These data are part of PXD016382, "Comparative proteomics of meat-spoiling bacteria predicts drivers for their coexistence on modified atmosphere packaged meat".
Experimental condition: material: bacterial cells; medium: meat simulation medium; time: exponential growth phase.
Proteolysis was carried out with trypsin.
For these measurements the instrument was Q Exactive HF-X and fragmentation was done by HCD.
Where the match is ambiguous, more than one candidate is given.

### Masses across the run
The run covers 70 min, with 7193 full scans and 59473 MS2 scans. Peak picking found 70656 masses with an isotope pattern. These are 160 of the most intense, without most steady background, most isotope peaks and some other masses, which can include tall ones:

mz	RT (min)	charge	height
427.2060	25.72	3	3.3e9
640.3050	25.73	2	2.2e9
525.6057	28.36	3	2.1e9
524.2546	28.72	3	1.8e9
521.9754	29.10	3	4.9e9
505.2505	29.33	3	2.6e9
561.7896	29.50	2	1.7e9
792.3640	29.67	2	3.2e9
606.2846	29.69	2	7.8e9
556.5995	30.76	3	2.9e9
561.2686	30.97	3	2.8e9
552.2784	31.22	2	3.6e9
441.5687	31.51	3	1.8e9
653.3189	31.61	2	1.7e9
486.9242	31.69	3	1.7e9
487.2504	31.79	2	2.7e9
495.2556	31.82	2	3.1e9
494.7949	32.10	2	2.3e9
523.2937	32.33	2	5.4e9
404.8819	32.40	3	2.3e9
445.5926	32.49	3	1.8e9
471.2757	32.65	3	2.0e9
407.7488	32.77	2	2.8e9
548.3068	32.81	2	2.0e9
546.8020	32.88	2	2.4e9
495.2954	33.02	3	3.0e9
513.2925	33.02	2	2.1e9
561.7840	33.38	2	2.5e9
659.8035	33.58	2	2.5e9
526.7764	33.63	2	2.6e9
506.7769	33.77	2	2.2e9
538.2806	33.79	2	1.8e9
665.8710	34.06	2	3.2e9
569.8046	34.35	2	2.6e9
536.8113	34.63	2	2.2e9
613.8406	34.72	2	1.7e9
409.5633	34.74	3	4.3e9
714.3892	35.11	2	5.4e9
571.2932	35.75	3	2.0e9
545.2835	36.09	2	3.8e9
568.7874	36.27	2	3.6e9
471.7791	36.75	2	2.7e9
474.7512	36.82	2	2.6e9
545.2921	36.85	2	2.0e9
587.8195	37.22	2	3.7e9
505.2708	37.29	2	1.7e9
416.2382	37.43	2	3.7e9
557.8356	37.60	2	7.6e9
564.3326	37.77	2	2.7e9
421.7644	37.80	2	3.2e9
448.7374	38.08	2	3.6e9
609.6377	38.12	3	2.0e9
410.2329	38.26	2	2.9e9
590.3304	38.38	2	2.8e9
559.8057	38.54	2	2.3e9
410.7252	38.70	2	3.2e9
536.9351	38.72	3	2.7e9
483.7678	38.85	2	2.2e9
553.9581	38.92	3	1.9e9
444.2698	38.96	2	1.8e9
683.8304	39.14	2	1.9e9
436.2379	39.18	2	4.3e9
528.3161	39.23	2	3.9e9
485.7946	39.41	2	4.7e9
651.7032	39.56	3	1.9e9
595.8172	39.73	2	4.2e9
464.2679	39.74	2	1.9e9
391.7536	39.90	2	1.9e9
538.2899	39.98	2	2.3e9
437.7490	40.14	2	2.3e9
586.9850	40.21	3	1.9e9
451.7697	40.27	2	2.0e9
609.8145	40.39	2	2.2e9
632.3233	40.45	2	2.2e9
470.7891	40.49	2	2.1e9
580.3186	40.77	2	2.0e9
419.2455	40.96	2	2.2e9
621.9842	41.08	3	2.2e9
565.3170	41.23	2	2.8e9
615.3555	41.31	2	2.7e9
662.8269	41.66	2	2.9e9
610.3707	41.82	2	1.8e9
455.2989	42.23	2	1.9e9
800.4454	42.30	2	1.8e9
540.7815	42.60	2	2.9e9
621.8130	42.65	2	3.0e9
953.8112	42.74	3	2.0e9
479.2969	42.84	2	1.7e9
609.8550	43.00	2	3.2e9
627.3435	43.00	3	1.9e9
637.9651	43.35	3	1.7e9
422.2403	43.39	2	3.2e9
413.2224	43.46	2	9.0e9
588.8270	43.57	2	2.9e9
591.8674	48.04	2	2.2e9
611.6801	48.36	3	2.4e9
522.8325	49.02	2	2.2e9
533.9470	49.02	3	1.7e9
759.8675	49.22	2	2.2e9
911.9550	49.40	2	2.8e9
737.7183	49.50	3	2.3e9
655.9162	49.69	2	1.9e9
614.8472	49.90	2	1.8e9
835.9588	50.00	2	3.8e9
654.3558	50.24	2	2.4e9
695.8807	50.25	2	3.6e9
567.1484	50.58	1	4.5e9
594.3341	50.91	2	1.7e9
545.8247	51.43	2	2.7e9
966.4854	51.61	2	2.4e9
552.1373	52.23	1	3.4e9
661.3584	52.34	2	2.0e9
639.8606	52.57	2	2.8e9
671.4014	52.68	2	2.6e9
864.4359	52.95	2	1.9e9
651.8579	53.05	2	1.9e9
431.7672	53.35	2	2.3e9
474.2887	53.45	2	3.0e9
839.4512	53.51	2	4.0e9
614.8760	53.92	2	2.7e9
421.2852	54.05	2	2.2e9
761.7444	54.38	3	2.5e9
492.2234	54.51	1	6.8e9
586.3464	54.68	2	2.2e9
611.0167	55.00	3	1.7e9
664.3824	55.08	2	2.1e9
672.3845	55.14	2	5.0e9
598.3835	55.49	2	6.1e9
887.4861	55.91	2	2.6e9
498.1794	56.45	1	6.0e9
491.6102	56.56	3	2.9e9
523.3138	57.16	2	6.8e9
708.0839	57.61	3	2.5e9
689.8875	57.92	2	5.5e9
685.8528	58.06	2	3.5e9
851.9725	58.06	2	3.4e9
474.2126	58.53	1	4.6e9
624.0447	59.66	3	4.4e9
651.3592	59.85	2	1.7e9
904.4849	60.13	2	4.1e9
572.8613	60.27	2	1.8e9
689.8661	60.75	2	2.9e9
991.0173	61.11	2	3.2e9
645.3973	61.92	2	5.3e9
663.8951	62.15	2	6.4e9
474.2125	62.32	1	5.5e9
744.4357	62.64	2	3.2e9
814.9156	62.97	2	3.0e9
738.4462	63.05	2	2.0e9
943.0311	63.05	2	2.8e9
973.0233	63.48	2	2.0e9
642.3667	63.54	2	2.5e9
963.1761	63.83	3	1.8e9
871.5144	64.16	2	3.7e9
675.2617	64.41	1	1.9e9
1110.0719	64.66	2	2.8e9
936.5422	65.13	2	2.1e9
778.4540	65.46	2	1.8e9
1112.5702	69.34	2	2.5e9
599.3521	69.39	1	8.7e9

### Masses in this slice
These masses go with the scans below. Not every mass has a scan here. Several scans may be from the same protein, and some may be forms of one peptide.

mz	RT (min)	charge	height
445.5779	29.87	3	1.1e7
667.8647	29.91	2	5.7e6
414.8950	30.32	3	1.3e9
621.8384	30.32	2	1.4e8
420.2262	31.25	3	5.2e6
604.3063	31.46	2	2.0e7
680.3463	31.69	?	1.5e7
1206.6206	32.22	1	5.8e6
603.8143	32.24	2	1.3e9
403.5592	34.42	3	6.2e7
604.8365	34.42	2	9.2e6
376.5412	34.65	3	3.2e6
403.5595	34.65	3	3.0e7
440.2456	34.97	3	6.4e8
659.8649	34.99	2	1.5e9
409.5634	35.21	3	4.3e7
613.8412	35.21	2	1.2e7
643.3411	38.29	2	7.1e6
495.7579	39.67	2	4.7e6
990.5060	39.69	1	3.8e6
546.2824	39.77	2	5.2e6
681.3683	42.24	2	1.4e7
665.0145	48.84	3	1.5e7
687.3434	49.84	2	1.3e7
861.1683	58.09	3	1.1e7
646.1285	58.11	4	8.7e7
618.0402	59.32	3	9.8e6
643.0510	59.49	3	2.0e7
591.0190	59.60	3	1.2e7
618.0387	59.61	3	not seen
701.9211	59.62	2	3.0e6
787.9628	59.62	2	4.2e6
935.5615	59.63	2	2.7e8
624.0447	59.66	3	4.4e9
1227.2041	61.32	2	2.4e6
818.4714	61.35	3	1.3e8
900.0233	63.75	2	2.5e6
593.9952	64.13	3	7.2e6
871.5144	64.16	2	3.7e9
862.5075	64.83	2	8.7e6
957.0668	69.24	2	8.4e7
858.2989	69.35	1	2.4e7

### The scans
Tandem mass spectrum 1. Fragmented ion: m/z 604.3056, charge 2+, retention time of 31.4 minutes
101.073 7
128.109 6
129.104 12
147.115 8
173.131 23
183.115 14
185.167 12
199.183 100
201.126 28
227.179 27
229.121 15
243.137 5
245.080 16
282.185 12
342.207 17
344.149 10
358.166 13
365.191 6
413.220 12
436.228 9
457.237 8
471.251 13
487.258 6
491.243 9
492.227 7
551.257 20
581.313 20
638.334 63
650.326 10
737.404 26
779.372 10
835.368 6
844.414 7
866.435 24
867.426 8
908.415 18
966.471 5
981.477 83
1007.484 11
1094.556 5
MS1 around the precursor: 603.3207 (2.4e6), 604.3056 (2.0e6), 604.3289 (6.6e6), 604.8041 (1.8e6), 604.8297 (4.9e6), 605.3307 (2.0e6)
Fragment ions: 147.115: y1, 365.191: y3, 436.228: y4, 551.257: y5, 650.326: y6, 779.372: y7, 908.415: y8, 1007.484: y9, 201.126: b2, 129.104: y1-18, 487.258: y5-64, 844.414: y8-64, 183.115: b2-18, 282.185: b3-18, 173.131: a2, 344.149: int EVN[Deamidated], 358.166: int VEE, 457.237: int VEEV
Possible peptides:
* VTVEEVN[Deamidated]AAM[Oxidation]K, probability 99%

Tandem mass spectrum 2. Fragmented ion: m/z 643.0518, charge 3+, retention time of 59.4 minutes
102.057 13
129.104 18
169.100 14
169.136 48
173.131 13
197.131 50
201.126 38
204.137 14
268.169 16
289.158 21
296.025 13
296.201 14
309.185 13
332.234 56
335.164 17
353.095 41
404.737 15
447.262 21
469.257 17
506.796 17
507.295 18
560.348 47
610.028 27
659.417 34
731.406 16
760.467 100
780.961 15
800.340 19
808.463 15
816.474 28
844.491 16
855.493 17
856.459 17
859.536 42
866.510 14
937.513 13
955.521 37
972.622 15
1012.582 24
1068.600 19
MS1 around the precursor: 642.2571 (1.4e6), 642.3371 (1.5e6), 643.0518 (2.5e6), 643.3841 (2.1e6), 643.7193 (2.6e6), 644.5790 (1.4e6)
Fragment ions: 332.234: y2, 447.262: y3, 560.348: y4, 659.417: y5, 760.467: y6, 859.536: y7, 972.622: y8, 780.961: y14^2+, 816.474: y15^2+, 610.028: y17^3+, 197.131: b2, 296.201: b3, 955.521: b10, 1068.600: b11, 129.104: y1-18, 507.295: b6-18, 808.463: b9-18, 937.513: b10-18, 169.136: a2, 173.131: int SL-28, 201.126: int SL, 268.169: int PVA, 102.057: immonium E
Possible peptides:
* VPVATGSLTELVTVLDK[Carbamidomethyl]K, probability 55%
* VPVATGSLTELVTVLDKK[Carbamidomethyl], probability 20%
* anything else, probability 25%

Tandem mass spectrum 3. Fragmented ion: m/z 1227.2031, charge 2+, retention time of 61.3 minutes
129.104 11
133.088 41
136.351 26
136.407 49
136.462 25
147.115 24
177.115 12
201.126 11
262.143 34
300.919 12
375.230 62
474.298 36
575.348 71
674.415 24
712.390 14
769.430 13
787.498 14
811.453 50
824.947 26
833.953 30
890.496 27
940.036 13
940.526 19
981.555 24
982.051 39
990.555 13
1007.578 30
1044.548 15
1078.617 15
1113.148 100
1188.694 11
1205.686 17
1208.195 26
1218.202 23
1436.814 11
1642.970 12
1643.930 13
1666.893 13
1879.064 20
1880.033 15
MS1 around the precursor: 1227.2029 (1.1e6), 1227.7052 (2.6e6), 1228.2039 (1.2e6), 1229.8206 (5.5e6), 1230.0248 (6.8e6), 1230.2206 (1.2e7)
Fragment ions: 147.115: y1, 262.143: y2, 375.230: y3, 474.298: y4, 575.348: y5, 674.415: y6, 787.498: y7, 1113.148: y22^2+, 712.390: b7, 811.453: b8, 1007.578: b10, 1078.617: b11, 1436.814: b15, 769.430: b16^2+, 1666.893: b17, 833.953: b17^2+, 890.496: b18^2+, 1879.064: b19, 940.036: b19^2+, 990.555: b20^2+, 129.104: y1-18, 824.947: b17-18^2+, 981.555: b20-18^2+, 201.126: a2, 1218.202: parent-18^2+, 982.051: b20-18^2+ M+1
Possible peptides:
* LDGAAQRVPVATGSLTELVTVLDK, probability 99%

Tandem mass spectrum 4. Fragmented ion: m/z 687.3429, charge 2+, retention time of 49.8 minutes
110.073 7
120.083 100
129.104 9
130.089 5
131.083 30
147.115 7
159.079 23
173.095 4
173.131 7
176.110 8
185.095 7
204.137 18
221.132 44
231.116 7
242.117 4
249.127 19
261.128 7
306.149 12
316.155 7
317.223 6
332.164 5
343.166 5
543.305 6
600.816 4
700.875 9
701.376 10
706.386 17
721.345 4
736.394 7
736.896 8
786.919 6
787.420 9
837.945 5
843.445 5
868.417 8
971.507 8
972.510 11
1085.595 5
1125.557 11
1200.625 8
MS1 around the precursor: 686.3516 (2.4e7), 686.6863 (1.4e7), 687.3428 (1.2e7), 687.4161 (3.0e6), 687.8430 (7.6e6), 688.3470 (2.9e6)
Fragment ions: 147.115: y1, 721.345: y6, 868.417: y7, 1125.557: y10, 249.127: b2, 306.149: b3, 129.104: y1-18, 130.089: y1-17, 231.116: b2-18, 221.132: a2, 120.083: immonium F
Possible peptides:
* TFGSLFDETQTK, probability 90%

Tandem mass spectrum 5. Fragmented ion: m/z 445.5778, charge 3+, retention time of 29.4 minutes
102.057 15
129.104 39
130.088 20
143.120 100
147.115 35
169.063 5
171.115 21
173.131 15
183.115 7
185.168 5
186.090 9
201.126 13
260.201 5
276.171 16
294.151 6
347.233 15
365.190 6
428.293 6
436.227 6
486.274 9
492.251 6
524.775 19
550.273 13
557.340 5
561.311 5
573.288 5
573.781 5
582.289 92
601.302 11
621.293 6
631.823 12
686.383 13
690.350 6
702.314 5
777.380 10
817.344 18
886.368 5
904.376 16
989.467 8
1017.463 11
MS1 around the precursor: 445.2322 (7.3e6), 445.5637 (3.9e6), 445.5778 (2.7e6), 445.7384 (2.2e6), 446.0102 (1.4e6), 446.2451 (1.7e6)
Against scan 1, this peptide measures about 127.11 Da heavier. Shared peaks include scan 1's y1, y3 and y4.
Fragment ions: 147.115: y1, 294.151: y2, 365.190: y3, 436.227: y4, 550.273: y5, 428.293: b4, 557.340: b5, 686.383: b6, 129.104: y1-18, 130.088: y1-17, 486.274: y5-64, 989.467: y9-17, 102.057: immonium E
Possible peptides:
* KVTVEEVNAAM[Oxidation]K, probability 99%

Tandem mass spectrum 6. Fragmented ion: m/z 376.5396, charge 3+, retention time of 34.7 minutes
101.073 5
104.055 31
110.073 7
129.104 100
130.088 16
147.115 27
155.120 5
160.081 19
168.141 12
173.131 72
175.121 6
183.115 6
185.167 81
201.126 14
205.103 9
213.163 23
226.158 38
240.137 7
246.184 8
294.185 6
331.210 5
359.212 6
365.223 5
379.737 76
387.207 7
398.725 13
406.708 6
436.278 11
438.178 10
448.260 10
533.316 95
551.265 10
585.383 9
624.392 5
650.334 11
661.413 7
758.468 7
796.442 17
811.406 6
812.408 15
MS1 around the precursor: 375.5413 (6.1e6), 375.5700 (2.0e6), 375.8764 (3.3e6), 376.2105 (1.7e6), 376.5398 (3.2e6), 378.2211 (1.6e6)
Fragment ions: 147.115: y1, 246.184: y2, 624.392: y5, 796.442: y7, 398.725: y7^2+, 448.260: y8^2+, 129.104: y1-18, 130.088: y1-17, 205.103: a2, 101.073: immonium Q, 104.055: immonium M, 110.073: immonium H
Possible peptides:
* MTVGDHQLVK, probability 95%

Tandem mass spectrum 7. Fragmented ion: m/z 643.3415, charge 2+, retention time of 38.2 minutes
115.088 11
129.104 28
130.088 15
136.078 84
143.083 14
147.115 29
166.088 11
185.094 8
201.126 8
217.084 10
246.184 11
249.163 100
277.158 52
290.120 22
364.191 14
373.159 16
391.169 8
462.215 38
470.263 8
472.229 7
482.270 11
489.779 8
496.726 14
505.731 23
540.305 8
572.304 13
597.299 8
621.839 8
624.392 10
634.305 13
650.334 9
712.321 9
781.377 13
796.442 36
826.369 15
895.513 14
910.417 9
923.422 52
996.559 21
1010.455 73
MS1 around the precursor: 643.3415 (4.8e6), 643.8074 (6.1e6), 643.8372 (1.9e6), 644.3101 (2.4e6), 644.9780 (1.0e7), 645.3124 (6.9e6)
Against scan 6, the neutral mass is about 158.07 Da heavier. Shared peaks include that scan's y1, y2, y5 and y7.
Fragment ions: 147.115: y1, 246.184: y2, 624.392: y5, 796.442: y7, 895.513: y8, 996.559: y9, 572.304: y10^2+, 143.083: b1, 290.120: b2, 391.169: b3, 129.104: y1-18, 130.088: y1-17, 489.779: y9-18^2+, 540.305: y10-64^2+, 373.159: b3-18, 472.229: b4-18, 115.088: a1
Possible peptides:
* [Carbamyl]-VM[Oxidation]TVGDHQLVK, probability 90%

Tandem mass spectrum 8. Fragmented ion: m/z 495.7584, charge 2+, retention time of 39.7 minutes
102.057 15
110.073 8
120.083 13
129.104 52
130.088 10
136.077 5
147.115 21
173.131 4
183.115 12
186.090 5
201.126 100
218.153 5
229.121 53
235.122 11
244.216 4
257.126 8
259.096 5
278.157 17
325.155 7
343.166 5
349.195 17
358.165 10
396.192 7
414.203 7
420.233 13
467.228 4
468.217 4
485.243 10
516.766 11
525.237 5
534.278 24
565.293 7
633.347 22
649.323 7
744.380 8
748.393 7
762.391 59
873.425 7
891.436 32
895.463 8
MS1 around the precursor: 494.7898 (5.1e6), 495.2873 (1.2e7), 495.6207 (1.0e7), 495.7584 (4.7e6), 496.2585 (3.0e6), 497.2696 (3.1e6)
Fragment ions: 147.115: y1, 278.157: y2, 349.195: y3, 420.233: y4, 534.278: y5, 633.347: y6, 762.391: y7, 891.436: y8, 229.121: b2, 358.165: b3, 129.104: y1-18, 130.088: y1-17, 744.380: y7-18, 873.425: y8-18, 201.126: a2, 186.090: int NA, 257.126: int NAA, 259.096: int EE, 325.155: int EVN-18, 343.166: int EVN, 414.203: int EVNA, 102.057: immonium E
Possible peptides:
* VEEVNAAMK, probability 99%

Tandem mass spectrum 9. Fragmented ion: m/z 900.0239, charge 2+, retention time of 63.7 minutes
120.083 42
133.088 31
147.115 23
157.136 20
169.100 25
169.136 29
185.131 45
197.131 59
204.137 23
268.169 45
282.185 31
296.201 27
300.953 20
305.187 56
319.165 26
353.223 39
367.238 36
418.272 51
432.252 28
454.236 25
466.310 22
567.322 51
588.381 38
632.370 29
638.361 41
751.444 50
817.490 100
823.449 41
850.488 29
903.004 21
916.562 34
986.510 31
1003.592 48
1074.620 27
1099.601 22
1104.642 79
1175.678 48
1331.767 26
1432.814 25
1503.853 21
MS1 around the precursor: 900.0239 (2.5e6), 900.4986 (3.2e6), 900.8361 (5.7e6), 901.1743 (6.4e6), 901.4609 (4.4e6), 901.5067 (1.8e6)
Fragment ions: 147.115: y1, 319.165: y2, 432.252: y3, 632.370: y5, 1074.620: y9, 1331.767: y12, 1432.814: y13, 1503.853: y14, 850.488: y16^2+, 197.131: b2, 296.201: b3, 367.238: b4, 169.136: a2, 268.169: int PVA
Possible peptides:
* VPVATGSLTELVTVLD[Carbamidomethyl]K, probability 45%
* VPVATGSLTELVTVLDK[Carbamidomethyl], probability 30%
* anything else, probability 25%

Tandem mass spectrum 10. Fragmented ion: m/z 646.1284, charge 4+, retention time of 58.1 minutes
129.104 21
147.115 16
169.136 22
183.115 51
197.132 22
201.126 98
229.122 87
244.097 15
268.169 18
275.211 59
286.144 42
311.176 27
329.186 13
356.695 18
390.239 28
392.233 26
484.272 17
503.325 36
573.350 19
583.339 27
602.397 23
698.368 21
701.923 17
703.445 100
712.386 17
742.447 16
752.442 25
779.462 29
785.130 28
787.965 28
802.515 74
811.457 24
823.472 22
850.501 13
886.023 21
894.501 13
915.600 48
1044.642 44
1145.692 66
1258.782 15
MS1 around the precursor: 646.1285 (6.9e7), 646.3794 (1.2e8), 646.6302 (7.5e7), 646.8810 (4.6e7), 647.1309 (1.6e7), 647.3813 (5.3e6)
Against scan 3, the neutral mass is about 128.09 Da heavier. The peaks in common include scan 3's b7, b8 and y1. Shifted by that mass: that scan's y2 to 390.239 (y3 here), y3 to 503.325 (y4 here), y4 to 602.397 (y5 here), y5 to 703.445 (y6 here), y6 to 802.515 (y7 here).
Fragment ions: 147.115: y1, 275.211: y2, 390.239: y3, 503.325: y4, 602.397: y5, 703.445: y6, 802.515: y7, 915.600: y8, 1044.642: y9, 1145.692: y10, 573.350: y10^2+, 1258.782: y11, 701.923: y13^2+, 752.442: y14^2+, 787.965: y15^2+, 886.023: y17^2+, 742.447: y21^3+, 785.130: y23^3+, 823.472: y24^3+, 229.122: b2, 286.144: b3, 712.386: b7, 356.695: b7^2+, 811.457: b8, 129.104: y1-18, 201.126: a2, 169.136: int VP-28, 197.132: int VP, 244.097: int DGA, 268.169: int PVA, 329.186: int VATG
Possible peptides:
* LDGAAQRVPVATGSLTELVTVLDKK, probability 99%

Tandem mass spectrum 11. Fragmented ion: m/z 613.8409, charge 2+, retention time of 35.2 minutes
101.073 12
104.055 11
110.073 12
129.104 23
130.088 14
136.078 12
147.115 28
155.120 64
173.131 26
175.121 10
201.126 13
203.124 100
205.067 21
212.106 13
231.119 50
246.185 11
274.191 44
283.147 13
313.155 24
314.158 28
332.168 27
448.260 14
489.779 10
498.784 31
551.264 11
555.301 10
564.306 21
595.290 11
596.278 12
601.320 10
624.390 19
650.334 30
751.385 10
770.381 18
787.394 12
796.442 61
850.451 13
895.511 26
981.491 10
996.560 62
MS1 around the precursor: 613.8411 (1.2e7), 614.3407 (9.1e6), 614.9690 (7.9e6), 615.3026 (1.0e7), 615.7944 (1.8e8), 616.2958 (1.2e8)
Compared with scan 6, this peptide measures about 99.07 Da heavier. Shared peaks include scan 6's y1, y2, y5, y7 and y8^2+.
Fragment ions: 147.115: y1, 246.185: y2, 624.390: y5, 796.442: y7, 895.511: y8, 448.260: y8^2+, 996.560: y9, 498.784: y9^2+, 564.306: y10^2+, 231.119: b2, 332.168: b3, 981.491: b9, 129.104: y1-18, 130.088: y1-17, 489.779: y9-18^2+, 555.301: y10-18^2+, 314.158: b3-18, 203.124: a2, 173.131: int TV-28, 201.126: int TV, 101.073: immonium Q, 104.055: immonium M, 110.073: immonium H
Possible peptides:
* VMTVGDHQLVK, probability 99%

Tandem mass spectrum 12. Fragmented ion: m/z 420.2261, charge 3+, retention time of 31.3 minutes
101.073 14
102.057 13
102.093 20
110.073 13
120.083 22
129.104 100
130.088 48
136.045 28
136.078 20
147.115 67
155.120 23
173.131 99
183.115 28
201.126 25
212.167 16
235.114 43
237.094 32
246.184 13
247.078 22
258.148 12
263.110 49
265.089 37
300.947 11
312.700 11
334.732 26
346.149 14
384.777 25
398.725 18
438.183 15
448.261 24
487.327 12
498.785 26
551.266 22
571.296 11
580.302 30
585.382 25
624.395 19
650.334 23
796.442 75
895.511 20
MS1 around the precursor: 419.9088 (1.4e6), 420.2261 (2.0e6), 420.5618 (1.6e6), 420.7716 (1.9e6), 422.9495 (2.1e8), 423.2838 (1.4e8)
Compared with scan 11, the neutral mass is about 31.99 Da heavier. The peaks in common include that scan's y1, y2, y5, y7, y8, y8^2+ and y9^2+. Moved by the same mass, divided by the ion's charge: that scan's b2 to 263.110, y10^2+ to 580.302.
Fragment ions: 147.115: y1, 246.184: y2, 487.327: y4, 624.395: y5, 312.700: y5^2+, 796.442: y7, 398.725: y7^2+, 895.511: y8, 448.261: y8^2+, 498.785: y9^2+, 580.302: y10^2+, 263.110: b2, 129.104: y1-18, 130.088: y1-17, 571.296: y10-18^2+, 346.149: b3-18, 235.114: a2, 173.131: int TV-28, 183.115: int TV-18, 201.126: int TV, 237.094: int M[Dioxidation]T-28, 247.078: int M[Dioxidation]T-18, 258.148: int TVG, 265.089: int M[Dioxidation]T, 438.183: int GDHQ, 101.073: immonium Q, 110.073: immonium H
Possible peptides:
* VM[Dioxidation]TVGDHQLVK, probability 90%

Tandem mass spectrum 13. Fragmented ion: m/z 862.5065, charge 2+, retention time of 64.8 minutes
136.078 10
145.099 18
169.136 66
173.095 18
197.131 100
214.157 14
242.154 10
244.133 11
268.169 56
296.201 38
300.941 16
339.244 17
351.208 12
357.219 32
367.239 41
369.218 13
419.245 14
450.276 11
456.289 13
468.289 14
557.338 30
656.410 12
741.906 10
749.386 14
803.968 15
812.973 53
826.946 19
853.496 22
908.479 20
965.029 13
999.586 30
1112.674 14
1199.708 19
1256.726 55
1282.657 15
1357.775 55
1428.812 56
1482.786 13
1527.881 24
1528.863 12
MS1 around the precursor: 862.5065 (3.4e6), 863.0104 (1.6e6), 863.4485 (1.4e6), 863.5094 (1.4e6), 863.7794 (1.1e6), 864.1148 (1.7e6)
Fragment ions: 244.133: y2, 357.219: y3, 456.289: y4, 557.338: y5, 656.410: y6, 999.586: y9, 1112.674: y10, 1199.708: y11, 1256.726: y12, 1357.775: y13, 1428.812: y14, 1527.881: y15, 812.973: y16^2+, 197.131: b2, 296.201: b3, 367.239: b4, 468.289: b5, 803.968: y16-18^2+, 450.276: b5-18, 169.136: a2, 339.244: a4, 853.496: parent-18^2+, 145.099: int AT-28, 173.095: int AT, 268.169: int PVA, 369.218: int PVAT
Possible peptides:
* VPVATGSLTELVTVLD[Dehydrated]K, probability 90%

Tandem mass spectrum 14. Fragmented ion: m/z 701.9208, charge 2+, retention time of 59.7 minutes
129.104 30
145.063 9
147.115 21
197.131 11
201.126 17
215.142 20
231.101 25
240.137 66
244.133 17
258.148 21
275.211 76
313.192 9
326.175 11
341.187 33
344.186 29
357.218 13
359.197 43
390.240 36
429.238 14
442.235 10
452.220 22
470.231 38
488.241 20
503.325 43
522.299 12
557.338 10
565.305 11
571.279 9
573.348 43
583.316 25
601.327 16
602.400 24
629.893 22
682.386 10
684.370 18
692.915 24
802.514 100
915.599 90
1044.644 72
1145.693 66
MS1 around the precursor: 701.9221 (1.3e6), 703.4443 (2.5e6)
Compared with scan 10, the neutral mass is about 1178.66 Da lighter. The peaks in common include scan 10's y3, y4, y5, y7, y8, y9, y10 and y10^2+.
Fragment ions: 147.115: y1, 275.211: y2, 390.240: y3, 503.325: y4, 602.400: y5, 802.514: y7, 915.599: y8, 1044.644: y9, 1145.693: y10, 573.348: y10^2+, 629.893: y11^2+, 145.063: b2, 258.148: b3, 359.197: b4, 488.241: b5, 601.327: b6, 129.104: y1-18, 240.137: b3-18, 341.187: b4-18, 470.231: b5-18, 583.316: b6-18, 682.386: b7-18, 692.915: parent-18^2+, 197.131: int LT-18, 201.126: int SL, 215.142: int LT, 231.101: int TE, 244.133: int DK, 326.175: int LTE-18, 344.186: int LTE, 357.218: int LDK, 429.238: int TVLD
Possible peptides:
* GSLTELVTVLDKK, probability 99%

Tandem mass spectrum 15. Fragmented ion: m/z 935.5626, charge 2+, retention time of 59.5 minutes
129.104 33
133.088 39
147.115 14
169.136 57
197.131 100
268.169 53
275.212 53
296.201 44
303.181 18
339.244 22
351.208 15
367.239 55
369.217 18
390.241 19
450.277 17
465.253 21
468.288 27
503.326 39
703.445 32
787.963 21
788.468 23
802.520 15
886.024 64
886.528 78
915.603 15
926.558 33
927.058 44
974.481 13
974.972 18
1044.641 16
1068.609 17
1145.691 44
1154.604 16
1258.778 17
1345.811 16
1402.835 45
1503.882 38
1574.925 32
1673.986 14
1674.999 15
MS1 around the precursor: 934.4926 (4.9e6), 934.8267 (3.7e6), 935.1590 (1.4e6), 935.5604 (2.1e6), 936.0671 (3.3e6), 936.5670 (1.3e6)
Against scan 14, the neutral mass is about 467.28 Da heavier. The two peak together, so the shorter may have broken off the longer in the ion source. The peaks in common include scan 14's y1, y2, y3, y4, y7, y8, y9 and y10. Moved by the same mass: scan 14's b6 to 1068.609 (b11 here).
Fragment ions: 147.115: y1, 275.212: y2, 390.241: y3, 503.326: y4, 703.445: y6, 802.520: y7, 915.603: y8, 1044.641: y9, 1145.691: y10, 1258.778: y11, 1345.811: y12, 1402.835: y13, 1503.882: y14, 1574.925: y15, 787.963: y15^2+, 1673.986: y16, 886.024: y17^2+, 197.131: b2, 296.201: b3, 367.239: b4, 468.288: b5, 1068.609: b11, 129.104: y1-18, 450.277: b5-18, 169.136: a2, 339.244: a4, 926.558: parent-18^2+, 268.169: int PVA, 369.217: int PVAT, 788.468: y15^2+ M+1, 886.528: y17^2+ M+1, 927.058: parent-18^2+ M+1, 1674.999: y16 M+1
Possible peptides:
* VPVATGSLTELVTVLDKK, probability 99%

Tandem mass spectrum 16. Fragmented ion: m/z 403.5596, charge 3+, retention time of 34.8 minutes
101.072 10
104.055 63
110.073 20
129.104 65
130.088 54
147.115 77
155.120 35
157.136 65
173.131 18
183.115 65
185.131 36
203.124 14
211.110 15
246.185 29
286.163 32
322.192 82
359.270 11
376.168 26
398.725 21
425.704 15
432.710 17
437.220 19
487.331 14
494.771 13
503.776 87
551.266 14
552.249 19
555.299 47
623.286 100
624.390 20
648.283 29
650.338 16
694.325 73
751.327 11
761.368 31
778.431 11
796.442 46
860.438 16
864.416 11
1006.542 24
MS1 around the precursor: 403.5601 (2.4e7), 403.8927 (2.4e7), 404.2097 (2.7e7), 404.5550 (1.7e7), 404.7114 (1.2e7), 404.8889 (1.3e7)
Against scan 11, this peptide measures about 18.01 Da lighter. The peaks in common include that scan's y1, y2, y5 and y7. Moved by the same mass, divided by the ion's charge: scan 11's y10^2+ to 555.299.
Fragment ions: 147.115: y1, 246.185: y2, 359.270: y3, 487.331: y4, 624.390: y5, 796.442: y7, 398.725: y7^2+, 555.299: y10^2+, 425.704: b8^2+, 129.104: y1-18, 130.088: y1-17, 778.431: y7-18, 203.124: a2, 286.163: a3, 101.072: immonium Q, 104.055: immonium M, 110.073: immonium H
Possible peptides:
* VMT[Dehydrated]VGDHQLVK, probability 85%
* anything else, probability 15%

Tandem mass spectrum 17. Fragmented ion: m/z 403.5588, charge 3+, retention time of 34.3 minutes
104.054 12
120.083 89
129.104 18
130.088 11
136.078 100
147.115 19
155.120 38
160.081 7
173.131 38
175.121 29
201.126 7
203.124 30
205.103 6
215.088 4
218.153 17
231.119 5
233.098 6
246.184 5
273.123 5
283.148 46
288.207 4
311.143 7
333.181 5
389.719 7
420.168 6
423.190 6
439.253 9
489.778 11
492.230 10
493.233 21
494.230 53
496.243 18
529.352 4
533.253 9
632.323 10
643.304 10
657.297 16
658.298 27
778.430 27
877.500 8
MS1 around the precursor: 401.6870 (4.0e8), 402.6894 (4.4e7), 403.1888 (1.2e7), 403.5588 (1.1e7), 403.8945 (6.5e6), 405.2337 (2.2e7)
Against scan 11, this peptide measures about 18.01 Da lighter. The peaks in common include that scan's b2, y1 and y2. Moved by the same mass, divided by the ion's charge: that scan's y7 to 778.430, y8 to 877.500, y8^2+ to 439.253, y9^2+ to 489.778.
Fragment ions: 147.115: y1, 246.184: y2, 778.430: y7, 389.719: y7^2+, 877.500: y8, 439.253: y8^2+, 489.778: y9^2+, 231.119: b2, 129.104: y1-18, 130.088: y1-17, 203.124: a2, 104.054: immonium M
Possible peptides:
* VMTVGD[Dehydrated]HQLVK, probability 85%
* anything else, probability 15%

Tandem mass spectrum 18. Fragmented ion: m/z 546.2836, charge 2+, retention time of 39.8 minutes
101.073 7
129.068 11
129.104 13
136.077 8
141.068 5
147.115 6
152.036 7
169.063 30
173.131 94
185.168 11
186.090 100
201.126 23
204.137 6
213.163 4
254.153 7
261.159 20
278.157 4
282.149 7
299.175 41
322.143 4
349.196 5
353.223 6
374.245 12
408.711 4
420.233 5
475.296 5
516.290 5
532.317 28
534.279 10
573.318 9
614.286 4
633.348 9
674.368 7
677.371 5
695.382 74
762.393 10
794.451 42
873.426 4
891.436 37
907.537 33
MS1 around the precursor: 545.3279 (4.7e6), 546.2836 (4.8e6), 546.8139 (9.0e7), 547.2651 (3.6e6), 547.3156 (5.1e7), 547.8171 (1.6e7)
Relative to scan 8, the neutral mass is about 101.05 Da heavier. Recurring here: that scan's y1, y2, y3, y4, y5, y6, y7 and y8.
Fragment ions: 147.115: y1, 278.157: y2, 349.196: y3, 420.233: y4, 534.279: y5, 633.348: y6, 762.393: y7, 891.436: y8, 201.126: b2, 129.104: y1-18, 873.426: y8-18, 173.131: a2
Possible peptides:
* TVEEVNAAMK, probability 99%

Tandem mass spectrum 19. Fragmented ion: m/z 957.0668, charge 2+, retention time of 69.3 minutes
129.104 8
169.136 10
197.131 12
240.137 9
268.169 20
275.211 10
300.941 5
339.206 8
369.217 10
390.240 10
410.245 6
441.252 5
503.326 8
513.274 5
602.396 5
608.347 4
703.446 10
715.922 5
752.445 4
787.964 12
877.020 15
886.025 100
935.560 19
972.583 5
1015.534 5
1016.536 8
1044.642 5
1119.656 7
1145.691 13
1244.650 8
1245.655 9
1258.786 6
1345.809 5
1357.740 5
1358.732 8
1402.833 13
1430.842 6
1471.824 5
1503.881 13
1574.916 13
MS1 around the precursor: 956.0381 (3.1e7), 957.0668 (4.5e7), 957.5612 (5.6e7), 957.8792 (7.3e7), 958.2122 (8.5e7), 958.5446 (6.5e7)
Relative to scan 15, the neutral mass is about 43.01 Da heavier. The peaks in common include scan 15's y10, y11, y12, y13, y14, y15, y15^2+ and y17^2+. Moved by the same mass: scan 15's b2 to 240.137, b3 to 339.206, b4 to 410.245.
Fragment ions: 275.211: y2, 390.240: y3, 503.326: y4, 602.396: y5, 703.446: y6, 1044.642: y9, 1145.691: y10, 1258.786: y11, 1345.809: y12, 1402.833: y13, 1503.881: y14, 752.445: y14^2+, 1574.916: y15, 787.964: y15^2+, 886.025: y17^2+, 240.137: b2, 339.206: b3, 410.245: b4, 129.104: y1-18, 877.020: y17-18^2+, 169.136: int PV-28, 197.131: int PV, 268.169: int PVA, 369.217: int PVAT, 513.274: int PVATGS
Possible peptides:
* [Carbamyl]-VPVATGSLTELVTVLDKK, probability 85%
* anything else, probability 15%

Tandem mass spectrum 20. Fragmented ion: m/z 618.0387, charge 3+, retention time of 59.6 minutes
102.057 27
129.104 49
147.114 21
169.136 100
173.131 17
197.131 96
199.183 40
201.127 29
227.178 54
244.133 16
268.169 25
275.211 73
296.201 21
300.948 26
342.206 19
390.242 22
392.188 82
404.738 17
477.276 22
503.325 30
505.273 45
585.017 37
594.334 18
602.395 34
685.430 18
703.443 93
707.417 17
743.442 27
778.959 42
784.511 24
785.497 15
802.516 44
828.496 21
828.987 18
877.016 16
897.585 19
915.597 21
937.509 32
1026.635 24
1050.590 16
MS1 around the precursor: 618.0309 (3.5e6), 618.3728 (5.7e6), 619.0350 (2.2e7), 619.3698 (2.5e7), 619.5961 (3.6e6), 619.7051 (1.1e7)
Fragment ions: 147.114: y1, 275.211: y2, 390.242: y3, 503.325: y4, 602.395: y5, 703.443: y6, 802.516: y7, 915.597: y8, 1026.635: y9, 743.442: y14^2+, 778.959: y15^2+, 828.496: y16^2+, 877.016: y17^2+, 585.017: y17^3+, 197.131: b2, 296.201: b3, 937.509: b10, 1050.590: b11, 129.104: y1-18, 685.430: y6-18, 784.511: y7-18, 785.497: y7-17, 897.585: y8-18, 594.334: b7-18, 707.417: b8-18, 169.136: a2, 173.131: int SL-28, 201.127: int SL, 244.133: int DK, 268.169: int PVA
Possible peptides:
* VPVATGSLTE[Dehydrated]LVTVLDKK, probability 35%
* VPVATGSLT[Dehydrated]ELVTVLDKK, probability 30%
* VPVAT[Dehydrated]GSLTELVTVLDKK, probability 5%
* VPVATGS[Dehydrated]LTELVTVLDKK, probability 5%
* anything else, probability 25%

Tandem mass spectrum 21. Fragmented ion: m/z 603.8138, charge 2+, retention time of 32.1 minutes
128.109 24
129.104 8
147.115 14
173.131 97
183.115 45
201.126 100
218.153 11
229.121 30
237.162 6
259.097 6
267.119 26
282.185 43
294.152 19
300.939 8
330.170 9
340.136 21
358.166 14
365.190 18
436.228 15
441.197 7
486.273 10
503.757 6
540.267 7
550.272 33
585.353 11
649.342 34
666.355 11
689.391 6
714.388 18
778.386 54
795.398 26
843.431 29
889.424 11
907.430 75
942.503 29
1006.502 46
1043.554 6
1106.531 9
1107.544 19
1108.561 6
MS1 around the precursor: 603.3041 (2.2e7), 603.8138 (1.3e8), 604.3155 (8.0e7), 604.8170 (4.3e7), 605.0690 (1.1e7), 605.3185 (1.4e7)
Against scan 1, the neutral mass is about 0.98 Da lighter. Shared peaks include scan 1's b2, y1, y3 and y4. Shifted by that mass: scan 1's y5 to 550.272, y6 to 649.342, y7 to 778.386, y8 to 907.430, y9 to 1006.502.
Fragment ions: 147.115: y1, 294.152: y2, 365.190: y3, 436.228: y4, 550.272: y5, 649.342: y6, 778.386: y7, 907.430: y8, 1006.502: y9, 503.757: y9^2+, 1107.544: y10, 201.126: b2, 129.104: y1-18, 486.273: y5-64, 714.388: y7-64, 843.431: y8-64, 889.424: y8-18, 942.503: y9-64, 1043.554: y10-64, 183.115: b2-18, 282.185: b3-18, 173.131: a2, 229.121: int VE, 259.097: int EE, 330.170: int TVE, 358.166: int VEE
Possible peptides:
* VTVEEVNAAM[Oxidation]K, probability 99%

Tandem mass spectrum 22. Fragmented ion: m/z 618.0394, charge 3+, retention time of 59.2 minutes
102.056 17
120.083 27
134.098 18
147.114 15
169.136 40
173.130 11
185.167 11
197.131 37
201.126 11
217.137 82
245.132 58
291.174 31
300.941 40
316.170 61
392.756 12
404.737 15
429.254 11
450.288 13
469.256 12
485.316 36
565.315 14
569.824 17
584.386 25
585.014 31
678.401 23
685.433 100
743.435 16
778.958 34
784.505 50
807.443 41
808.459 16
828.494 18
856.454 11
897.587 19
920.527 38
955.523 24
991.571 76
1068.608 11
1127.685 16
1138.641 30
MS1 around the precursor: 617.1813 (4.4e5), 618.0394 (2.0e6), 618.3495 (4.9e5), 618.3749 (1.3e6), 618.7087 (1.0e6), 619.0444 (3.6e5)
Against scan 15, the neutral mass is about 18.01 Da lighter. Recurring here: scan 15's b2, b11 and y1. Shifted by that mass: that scan's y4 to 485.316, y6 to 685.433, y7 to 784.505, y8 to 897.587, y10 to 1127.685.
Fragment ions: 147.114: y1, 485.316: y4, 584.386: y5, 685.433: y6, 784.505: y7, 392.756: y7^2+, 897.587: y8, 1127.685: y10, 743.435: y14^2+, 778.958: y15^2+, 828.494: y16^2+, 585.014: y17^3+, 197.131: b2, 955.523: b10, 1068.608: b11, 808.459: b9-18, 169.136: a2, 173.130: int SL-28, 201.126: int SL, 102.056: immonium E
Possible peptides:
* VPVATGSLTELVTVLD[Dehydrated]KK, probability 85%
* anything else, probability 15%

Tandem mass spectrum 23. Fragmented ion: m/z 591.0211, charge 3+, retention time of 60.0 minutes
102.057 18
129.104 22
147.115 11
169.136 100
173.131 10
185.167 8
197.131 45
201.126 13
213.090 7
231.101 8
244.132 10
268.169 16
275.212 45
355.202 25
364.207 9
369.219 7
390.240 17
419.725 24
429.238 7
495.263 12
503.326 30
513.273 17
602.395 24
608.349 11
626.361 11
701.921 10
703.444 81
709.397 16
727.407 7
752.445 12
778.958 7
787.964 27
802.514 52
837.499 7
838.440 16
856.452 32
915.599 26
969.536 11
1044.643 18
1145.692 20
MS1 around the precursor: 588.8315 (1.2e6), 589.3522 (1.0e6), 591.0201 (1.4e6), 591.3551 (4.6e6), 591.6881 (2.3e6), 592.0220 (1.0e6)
Against scan 15, the neutral mass is about 99.07 Da lighter. The two peak together, so the shorter may have broken off the longer in the ion source. Recurring here: scan 15's y3, y4, y6, y7, y8, y9, y10 and y15^2+. Moved by the same mass: that scan's b3 to 197.131 (b2 here), b4 to 268.169 (b3 here), b5 to 369.219 (b4 here), b11 to 969.536 (b10 here).
Fragment ions: 147.115: y1, 275.212: y2, 390.240: y3, 503.326: y4, 602.395: y5, 703.444: y6, 802.514: y7, 915.599: y8, 1044.643: y9, 1145.692: y10, 701.921: y13^2+, 752.445: y14^2+, 787.964: y15^2+, 837.499: y16^2+, 197.131: b2, 268.169: b3, 369.219: b4, 513.273: b6, 626.361: b7, 727.407: b8, 856.452: b9, 969.536: b10, 129.104: y1-18, 778.958: y15-18^2+, 495.263: b6-18, 608.349: b7-18, 709.397: b8-18, 838.440: b9-18, 169.136: a2, 173.131: int SL-28, 201.126: int SL, 213.090: int TE-18, 231.101: int TE, 244.132: int DK, 429.238: int TVLD, 102.057: immonium E
Possible peptides:
* PVATGSLTELVTVLDKK, probability 99%

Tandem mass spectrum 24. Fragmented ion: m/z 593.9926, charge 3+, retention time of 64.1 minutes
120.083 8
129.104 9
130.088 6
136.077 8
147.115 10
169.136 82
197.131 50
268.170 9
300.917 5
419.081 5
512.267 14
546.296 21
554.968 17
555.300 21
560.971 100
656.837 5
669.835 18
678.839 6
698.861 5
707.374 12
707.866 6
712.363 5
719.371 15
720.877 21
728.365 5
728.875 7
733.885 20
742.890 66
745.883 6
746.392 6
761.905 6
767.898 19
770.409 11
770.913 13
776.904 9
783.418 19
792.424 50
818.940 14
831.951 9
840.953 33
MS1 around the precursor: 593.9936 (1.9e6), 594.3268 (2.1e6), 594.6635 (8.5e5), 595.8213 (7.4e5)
Fragment ions: 147.115: y1, 707.374: y13^2+, 742.890: y14^2+, 792.424: y15^2+, 840.953: y16^2+, 560.971: y16^3+, 197.131: b2, 129.104: y1-18, 130.088: y1-17, 698.861: y13-17^2+, 733.885: y14-18^2+, 783.418: y15-18^2+, 831.951: y16-18^2+, 169.136: a2, 268.170: int PVA
Possible peptides:
* VPVATGSLTELVTVLDK plus a calcium ion in place of two protons (+37.947 Da), site not determined, probability 40%
* anything else, probability 60%

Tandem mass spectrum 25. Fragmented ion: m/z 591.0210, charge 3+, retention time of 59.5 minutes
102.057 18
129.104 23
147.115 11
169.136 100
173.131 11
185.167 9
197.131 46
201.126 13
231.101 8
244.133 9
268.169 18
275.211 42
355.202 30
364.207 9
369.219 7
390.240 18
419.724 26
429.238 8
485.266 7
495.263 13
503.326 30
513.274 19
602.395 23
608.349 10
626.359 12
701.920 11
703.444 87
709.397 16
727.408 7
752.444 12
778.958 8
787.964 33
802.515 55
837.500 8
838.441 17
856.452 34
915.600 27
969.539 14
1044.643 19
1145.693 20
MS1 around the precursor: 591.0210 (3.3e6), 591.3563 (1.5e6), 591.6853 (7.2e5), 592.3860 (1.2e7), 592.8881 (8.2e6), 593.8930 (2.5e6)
The same precursor as scan 23 and at about the same time. The peaks in common include that scan's y7, y8, y9, y10, y13^2+, y14^2+, y15^2+ and y16^2+.
Fragment ions: 147.115: y1, 275.211: y2, 390.240: y3, 503.326: y4, 602.395: y5, 703.444: y6, 802.515: y7, 915.600: y8, 1044.643: y9, 1145.693: y10, 701.920: y13^2+, 752.444: y14^2+, 787.964: y15^2+, 837.500: y16^2+, 197.131: b2, 268.169: b3, 369.219: b4, 513.274: b6, 626.359: b7, 727.408: b8, 856.452: b9, 969.539: b10, 129.104: y1-18, 778.958: y15-18^2+, 495.263: b6-18, 608.349: b7-18, 709.397: b8-18, 838.441: b9-18, 169.136: a2, 173.131: int SL-28, 201.126: int SL, 231.101: int TE, 244.133: int DK, 429.238: int TVLD, 102.057: immonium E
Possible peptides:
* PVATGSLTELVTVLDKK, probability 99%

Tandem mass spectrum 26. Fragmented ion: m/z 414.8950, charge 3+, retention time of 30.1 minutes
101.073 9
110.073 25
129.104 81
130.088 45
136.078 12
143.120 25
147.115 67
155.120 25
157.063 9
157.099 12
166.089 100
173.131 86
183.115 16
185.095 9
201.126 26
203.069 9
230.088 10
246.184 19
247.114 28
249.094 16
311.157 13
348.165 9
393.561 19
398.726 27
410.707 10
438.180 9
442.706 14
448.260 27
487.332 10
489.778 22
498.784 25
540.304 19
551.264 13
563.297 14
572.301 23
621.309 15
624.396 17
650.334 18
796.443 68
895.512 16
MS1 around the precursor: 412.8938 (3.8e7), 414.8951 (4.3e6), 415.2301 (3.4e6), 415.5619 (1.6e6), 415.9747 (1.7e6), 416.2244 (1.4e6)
Compared with scan 11, this peptide measures about 16.00 Da heavier. Shared peaks include that scan's y1, y2, y5, y7, y8, y8^2+ and y9^2+. Moved by the same mass, divided by the ion's charge: that scan's b2 to 247.114, b3 to 348.165, y10^2+ to 572.301.
Fragment ions: 147.115: y1, 246.184: y2, 487.332: y4, 624.396: y5, 796.443: y7, 398.726: y7^2+, 895.512: y8, 448.260: y8^2+, 498.784: y9^2+, 572.301: y10^2+, 247.114: b2, 348.165: b3, 442.706: b8^2+, 129.104: y1-18, 130.088: y1-17, 489.778: y9-18^2+, 540.304: y10-64^2+, 563.297: y10-18^2+, 183.115: b2-64, 393.561: parent-64^3+, 157.099: int VG, 173.131: int TV-28, 201.126: int TV, 249.094: int M[Oxidation]T, 438.180: int GDHQ, 101.073: immonium Q, 110.073: immonium H
Possible peptides:
* VM[Oxidation]TVGDHQLVK, probability 99%

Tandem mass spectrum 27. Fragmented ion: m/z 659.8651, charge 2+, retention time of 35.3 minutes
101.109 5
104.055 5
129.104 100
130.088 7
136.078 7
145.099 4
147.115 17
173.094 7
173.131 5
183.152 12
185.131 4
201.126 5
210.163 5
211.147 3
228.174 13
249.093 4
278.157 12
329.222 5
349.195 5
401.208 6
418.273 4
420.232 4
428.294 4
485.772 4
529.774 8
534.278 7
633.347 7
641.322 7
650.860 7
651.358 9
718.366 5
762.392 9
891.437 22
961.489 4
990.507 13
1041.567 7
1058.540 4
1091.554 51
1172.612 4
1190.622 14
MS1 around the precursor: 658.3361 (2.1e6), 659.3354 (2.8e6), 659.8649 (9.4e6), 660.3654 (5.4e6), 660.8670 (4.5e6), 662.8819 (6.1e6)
Relative to scan 5, this peptide measures about 16.00 Da lighter. The peaks in common include that scan's b4 and y1. Moved by the same mass: scan 5's y2 to 278.157, y3 to 349.195, y4 to 420.232, y5 to 534.278.
Fragment ions: 147.115: y1, 278.157: y2, 349.195: y3, 420.232: y4, 534.278: y5, 633.347: y6, 762.392: y7, 891.437: y8, 990.507: y9, 1091.554: y10, 1190.622: y11, 228.174: b2, 329.222: b3, 428.294: b4, 485.772: b9^2+, 1041.567: b10, 1172.612: b11, 129.104: y1-18, 130.088: y1-17, 210.163: b2-18, 211.147: b2-17, 101.109: a1, 650.860: parent-18^2+, 173.131: int VT-28, 201.126: int VT, 104.055: immonium M, 651.358: parent-18^2+ M+1
Possible peptides:
* KVTVEEVNAAMK, probability 99%

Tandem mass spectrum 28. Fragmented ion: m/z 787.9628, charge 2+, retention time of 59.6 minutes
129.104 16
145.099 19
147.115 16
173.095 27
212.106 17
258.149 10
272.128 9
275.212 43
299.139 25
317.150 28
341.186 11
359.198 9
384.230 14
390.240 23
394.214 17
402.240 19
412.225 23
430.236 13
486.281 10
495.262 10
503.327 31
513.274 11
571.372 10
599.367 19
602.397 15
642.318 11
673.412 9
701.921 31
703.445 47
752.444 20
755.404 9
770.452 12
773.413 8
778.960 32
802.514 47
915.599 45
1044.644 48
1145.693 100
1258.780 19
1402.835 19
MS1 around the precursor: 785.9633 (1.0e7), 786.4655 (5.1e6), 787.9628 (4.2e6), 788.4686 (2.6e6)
Against scan 14, the neutral mass is about 172.08 Da heavier. Shared peaks include that scan's y2, y3, y4, y5, y7, y8, y9 and y10. Moved by the same mass: that scan's b2 to 317.150 (b4 here), b3 to 430.236 (b5 here), b6 to 773.413 (b8 here).
Fragment ions: 147.115: y1, 275.212: y2, 390.240: y3, 503.327: y4, 602.397: y5, 703.445: y6, 802.514: y7, 915.599: y8, 1044.644: y9, 1145.693: y10, 1258.780: y11, 673.412: y12^2+, 1402.835: y13, 701.921: y13^2+, 752.444: y14^2+, 173.095: b2, 317.150: b4, 430.236: b5, 773.413: b8, 129.104: y1-18, 212.106: b3-18, 299.139: b4-18, 412.225: b5-18, 513.274: b6-18, 642.318: b7-18, 755.404: b8-18, 145.099: a2, 402.240: a5, 778.960: parent-18^2+, 258.149: int GSL, 359.198: int TGSL
Possible peptides:
* ATGSLTELVTVLDKK, probability 99%

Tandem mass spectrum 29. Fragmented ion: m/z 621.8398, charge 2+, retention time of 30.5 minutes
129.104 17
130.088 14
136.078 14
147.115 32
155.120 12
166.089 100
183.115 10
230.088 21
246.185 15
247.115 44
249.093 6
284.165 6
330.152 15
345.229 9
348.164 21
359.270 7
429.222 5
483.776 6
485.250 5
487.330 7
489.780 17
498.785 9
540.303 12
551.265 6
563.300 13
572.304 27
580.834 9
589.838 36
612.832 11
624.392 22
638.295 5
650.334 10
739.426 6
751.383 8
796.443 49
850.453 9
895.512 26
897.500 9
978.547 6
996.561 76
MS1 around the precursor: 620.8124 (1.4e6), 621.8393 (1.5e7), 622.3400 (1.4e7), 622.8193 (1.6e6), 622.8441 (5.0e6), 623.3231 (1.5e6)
Same neutral mass as scan 26, at another charge and at about the same time. The peaks in common include that scan's y1, y2, y4, y5, y7, y8, y9^2+ and y10^2+.
Fragment ions: 147.115: y1, 246.185: y2, 359.270: y3, 487.330: y4, 624.392: y5, 739.426: y6, 796.443: y7, 895.512: y8, 996.561: y9, 498.785: y9^2+, 572.304: y10^2+, 247.115: b2, 348.164: b3, 129.104: y1-18, 130.088: y1-17, 978.547: y9-18, 489.780: y9-18^2+, 540.303: y10-64^2+, 563.300: y10-18^2+, 183.115: b2-64, 284.165: b3-64, 330.152: b3-18, 429.222: b4-18, 589.838: parent-64^2+, 612.832: parent-18^2+, 249.093: int M[Oxidation]T
Possible peptides:
* VM[Oxidation]TVGDHQLVK, probability 99%

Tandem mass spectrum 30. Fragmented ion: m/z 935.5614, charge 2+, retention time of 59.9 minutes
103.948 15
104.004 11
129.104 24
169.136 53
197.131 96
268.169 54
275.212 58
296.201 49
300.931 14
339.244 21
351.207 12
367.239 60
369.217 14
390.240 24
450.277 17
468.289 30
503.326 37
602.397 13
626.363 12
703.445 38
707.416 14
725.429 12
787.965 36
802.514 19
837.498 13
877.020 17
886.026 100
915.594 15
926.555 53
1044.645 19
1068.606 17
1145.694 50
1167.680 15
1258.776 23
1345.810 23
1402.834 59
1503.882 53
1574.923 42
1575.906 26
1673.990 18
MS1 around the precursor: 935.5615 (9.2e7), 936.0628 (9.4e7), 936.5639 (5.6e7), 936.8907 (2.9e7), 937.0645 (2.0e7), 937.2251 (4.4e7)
Same precursor as scan 15 and at about the same time. Recurring here: that scan's y11, y12, y13, y14, y15, y15^2+, y16 and y17^2+.
Fragment ions: 275.212: y2, 390.240: y3, 503.326: y4, 602.397: y5, 703.445: y6, 802.514: y7, 915.594: y8, 1044.645: y9, 1145.694: y10, 1258.776: y11, 1345.810: y12, 1402.834: y13, 1503.882: y14, 1574.923: y15, 787.965: y15^2+, 1673.990: y16, 837.498: y16^2+, 886.026: y17^2+, 197.131: b2, 296.201: b3, 367.239: b4, 468.289: b5, 725.429: b8, 1068.606: b11, 1167.680: b12, 129.104: y1-18, 877.020: y17-18^2+, 450.277: b5-18, 707.416: b8-18, 169.136: a2, 339.244: a4, 926.555: parent-18^2+, 268.169: int PVA, 369.217: int PVAT
Possible peptides:
* VPVATGSLTELVTVLDKK, probability 99%

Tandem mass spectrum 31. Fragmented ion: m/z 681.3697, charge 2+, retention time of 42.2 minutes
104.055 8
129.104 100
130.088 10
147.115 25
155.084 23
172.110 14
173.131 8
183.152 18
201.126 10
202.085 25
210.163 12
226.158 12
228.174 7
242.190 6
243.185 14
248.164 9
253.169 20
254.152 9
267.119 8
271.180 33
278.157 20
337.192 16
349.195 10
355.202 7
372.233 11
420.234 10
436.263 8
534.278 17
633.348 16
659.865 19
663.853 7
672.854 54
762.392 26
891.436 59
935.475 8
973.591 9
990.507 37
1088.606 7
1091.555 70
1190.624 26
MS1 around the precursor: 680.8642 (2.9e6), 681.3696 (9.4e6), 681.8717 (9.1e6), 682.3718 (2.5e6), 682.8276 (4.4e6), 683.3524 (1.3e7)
Relative to scan 27, this peptide measures about 43.01 Da heavier. The peaks in common include scan 27's y4, y5, y6, y7, y8, y9, y10 and y11. Shifted by that mass: scan 27's b2 to 271.180, b3 to 372.233.
Fragment ions: 147.115: y1, 278.157: y2, 349.195: y3, 420.234: y4, 534.278: y5, 633.348: y6, 762.392: y7, 891.436: y8, 990.507: y9, 1091.555: y10, 1190.624: y11, 172.110: b1, 271.180: b2, 372.233: b3, 129.104: y1-18, 130.088: y1-17, 253.169: b2-18, 254.152: b2-17, 355.202: b3-17, 243.185: a2, 672.854: parent-17^2+, 173.131: int VT-28, 201.126: int VT, 104.055: immonium M
Possible peptides:
* [Carbamyl]-KVTVEEVNAAMK, probability 90%

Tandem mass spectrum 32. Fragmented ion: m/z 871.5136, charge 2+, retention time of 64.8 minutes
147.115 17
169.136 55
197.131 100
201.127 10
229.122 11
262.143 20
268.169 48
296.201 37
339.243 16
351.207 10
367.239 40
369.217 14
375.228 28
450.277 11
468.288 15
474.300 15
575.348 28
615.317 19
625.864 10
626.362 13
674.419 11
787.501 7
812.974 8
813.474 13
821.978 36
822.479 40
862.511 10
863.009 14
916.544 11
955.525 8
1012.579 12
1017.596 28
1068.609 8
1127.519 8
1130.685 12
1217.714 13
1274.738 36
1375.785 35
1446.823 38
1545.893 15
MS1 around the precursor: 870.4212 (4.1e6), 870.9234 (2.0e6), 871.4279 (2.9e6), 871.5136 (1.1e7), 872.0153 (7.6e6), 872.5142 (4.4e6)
Against scan 13, this peptide measures about 18.01 Da heavier. The peaks in common include that scan's b2, b3, b4 and b5. Shifted by that mass: scan 13's y2 to 262.143, y3 to 375.228, y4 to 474.300, y5 to 575.348, y6 to 674.419.
Fragment ions: 147.115: y1, 262.143: y2, 375.228: y3, 474.300: y4, 575.348: y5, 674.419: y6, 787.501: y7, 916.544: y8, 1017.596: y9, 1130.685: y10, 1217.714: y11, 1274.738: y12, 1375.785: y13, 1446.823: y14, 1545.893: y15, 821.978: y16^2+, 197.131: b2, 296.201: b3, 367.239: b4, 468.288: b5, 955.525: b10, 1068.609: b11, 812.974: y16-18^2+, 450.277: b5-18, 169.136: a2, 339.243: a4, 862.511: parent-18^2+, 201.127: int SL, 229.122: int LD, 268.169: int PVA, 369.217: int PVAT, 813.474: y16-18^2+ M+1, 822.479: y16^2+ M+1, 863.009: parent-18^2+ M+1
Possible peptides:
* VPVATGSLTELVTVLDK, probability 99%

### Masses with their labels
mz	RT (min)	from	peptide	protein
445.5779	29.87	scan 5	KVTVEEVNAAM[Oxidation]K	gap
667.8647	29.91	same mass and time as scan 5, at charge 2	KVTVEEVNAAM[Oxidation]K	gap
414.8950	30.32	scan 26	VM[Oxidation]TVGDHQLVK	gap
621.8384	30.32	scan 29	VM[Oxidation]TVGDHQLVK	gap
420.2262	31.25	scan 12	VM[Dioxidation]TVGDHQLVK	gap
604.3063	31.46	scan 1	VTVEEVN[Deamidated]AAM[Oxidation]K	gap
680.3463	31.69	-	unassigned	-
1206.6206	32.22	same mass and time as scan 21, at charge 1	VTVEEVNAAM[Oxidation]K	gap
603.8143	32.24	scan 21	VTVEEVNAAM[Oxidation]K	gap
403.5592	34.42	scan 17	VMTVGD[Dehydrated]HQLVK	gap
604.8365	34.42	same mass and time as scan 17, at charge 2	VMTVGD[Dehydrated]HQLVK	gap
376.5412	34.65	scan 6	MTVGDHQLVK	gap
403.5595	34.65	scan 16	VMT[Dehydrated]VGDHQLVK	gap
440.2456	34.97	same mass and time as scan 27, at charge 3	KVTVEEVNAAMK	gap
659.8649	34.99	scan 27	KVTVEEVNAAMK	gap
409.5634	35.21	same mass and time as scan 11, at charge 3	VMTVGDHQLVK	gap
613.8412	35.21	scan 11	VMTVGDHQLVK	gap
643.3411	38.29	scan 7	[Carbamyl]-VM[Oxidation]TVGDHQLVK	gap
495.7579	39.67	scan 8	VEEVNAAMK	gap
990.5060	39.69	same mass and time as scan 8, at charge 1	VEEVNAAMK	gap
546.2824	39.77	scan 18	TVEEVNAAMK	gap
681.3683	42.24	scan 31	[Carbamyl]-KVTVEEVNAAMK	gap
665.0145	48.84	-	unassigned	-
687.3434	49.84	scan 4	TFGSLFDETQTK	gap
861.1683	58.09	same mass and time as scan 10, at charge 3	LDGAAQRVPVATGSLTELVTVLDKK	gap
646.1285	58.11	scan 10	LDGAAQRVPVATGSLTELVTVLDKK	gap
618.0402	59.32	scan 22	VPVATGSLTELVTVLD[Dehydrated]KK	gap
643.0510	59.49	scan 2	VPVATGSLTELVTVLDK[Carbamidomethyl]K (uncertain)	gap, if the peptide is right
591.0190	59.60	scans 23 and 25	PVATGSLTELVTVLDKK	gap
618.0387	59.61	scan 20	VPVATGSLTE[Dehydrated]LVTVLDKK (site uncertain)	gap
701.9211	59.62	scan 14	GSLTELVTVLDKK	gap
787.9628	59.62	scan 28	ATGSLTELVTVLDKK	gap
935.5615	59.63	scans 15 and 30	VPVATGSLTELVTVLDKK	gap
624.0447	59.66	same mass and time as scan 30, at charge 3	VPVATGSLTELVTVLDKK	gap
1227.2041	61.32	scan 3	LDGAAQRVPVATGSLTELVTVLDK	gap
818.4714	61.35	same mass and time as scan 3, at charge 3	LDGAAQRVPVATGSLTELVTVLDK	gap
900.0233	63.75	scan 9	VPVATGSLTELVTVLD[Carbamidomethyl]K (only a guess)	gap, if the peptide is right
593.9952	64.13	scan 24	VPVATGSLTELVTVLDK with a calcium ion in place of two protons (+37.947 Da); the site is not settled (only a guess)	gap, if the peptide is right
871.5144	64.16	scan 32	VPVATGSLTELVTVLDK	gap
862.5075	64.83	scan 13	VPVATGSLTELVTVLD[Dehydrated]K	gap
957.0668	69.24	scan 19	[Carbamyl]-VPVATGSLTELVTVLDKK	gap
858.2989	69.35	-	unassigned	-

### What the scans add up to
- Scans 1, 3, 4, 5, 6, 7, 8, 10, 11, 12, 13, 14, 15, 16, 17, 18, 19, 20, 21, 22, 23, 25, 26, 27, 28, 29, 30, 31 and 32: 14 peptides of Glyceraldehyde-3-phosphate dehydrogenase (gap, A0A2R7ZY66). These scans cover residues 228-263 and 286-308 of its 334 residues. Scans 2, 9 and 24 may belong here too.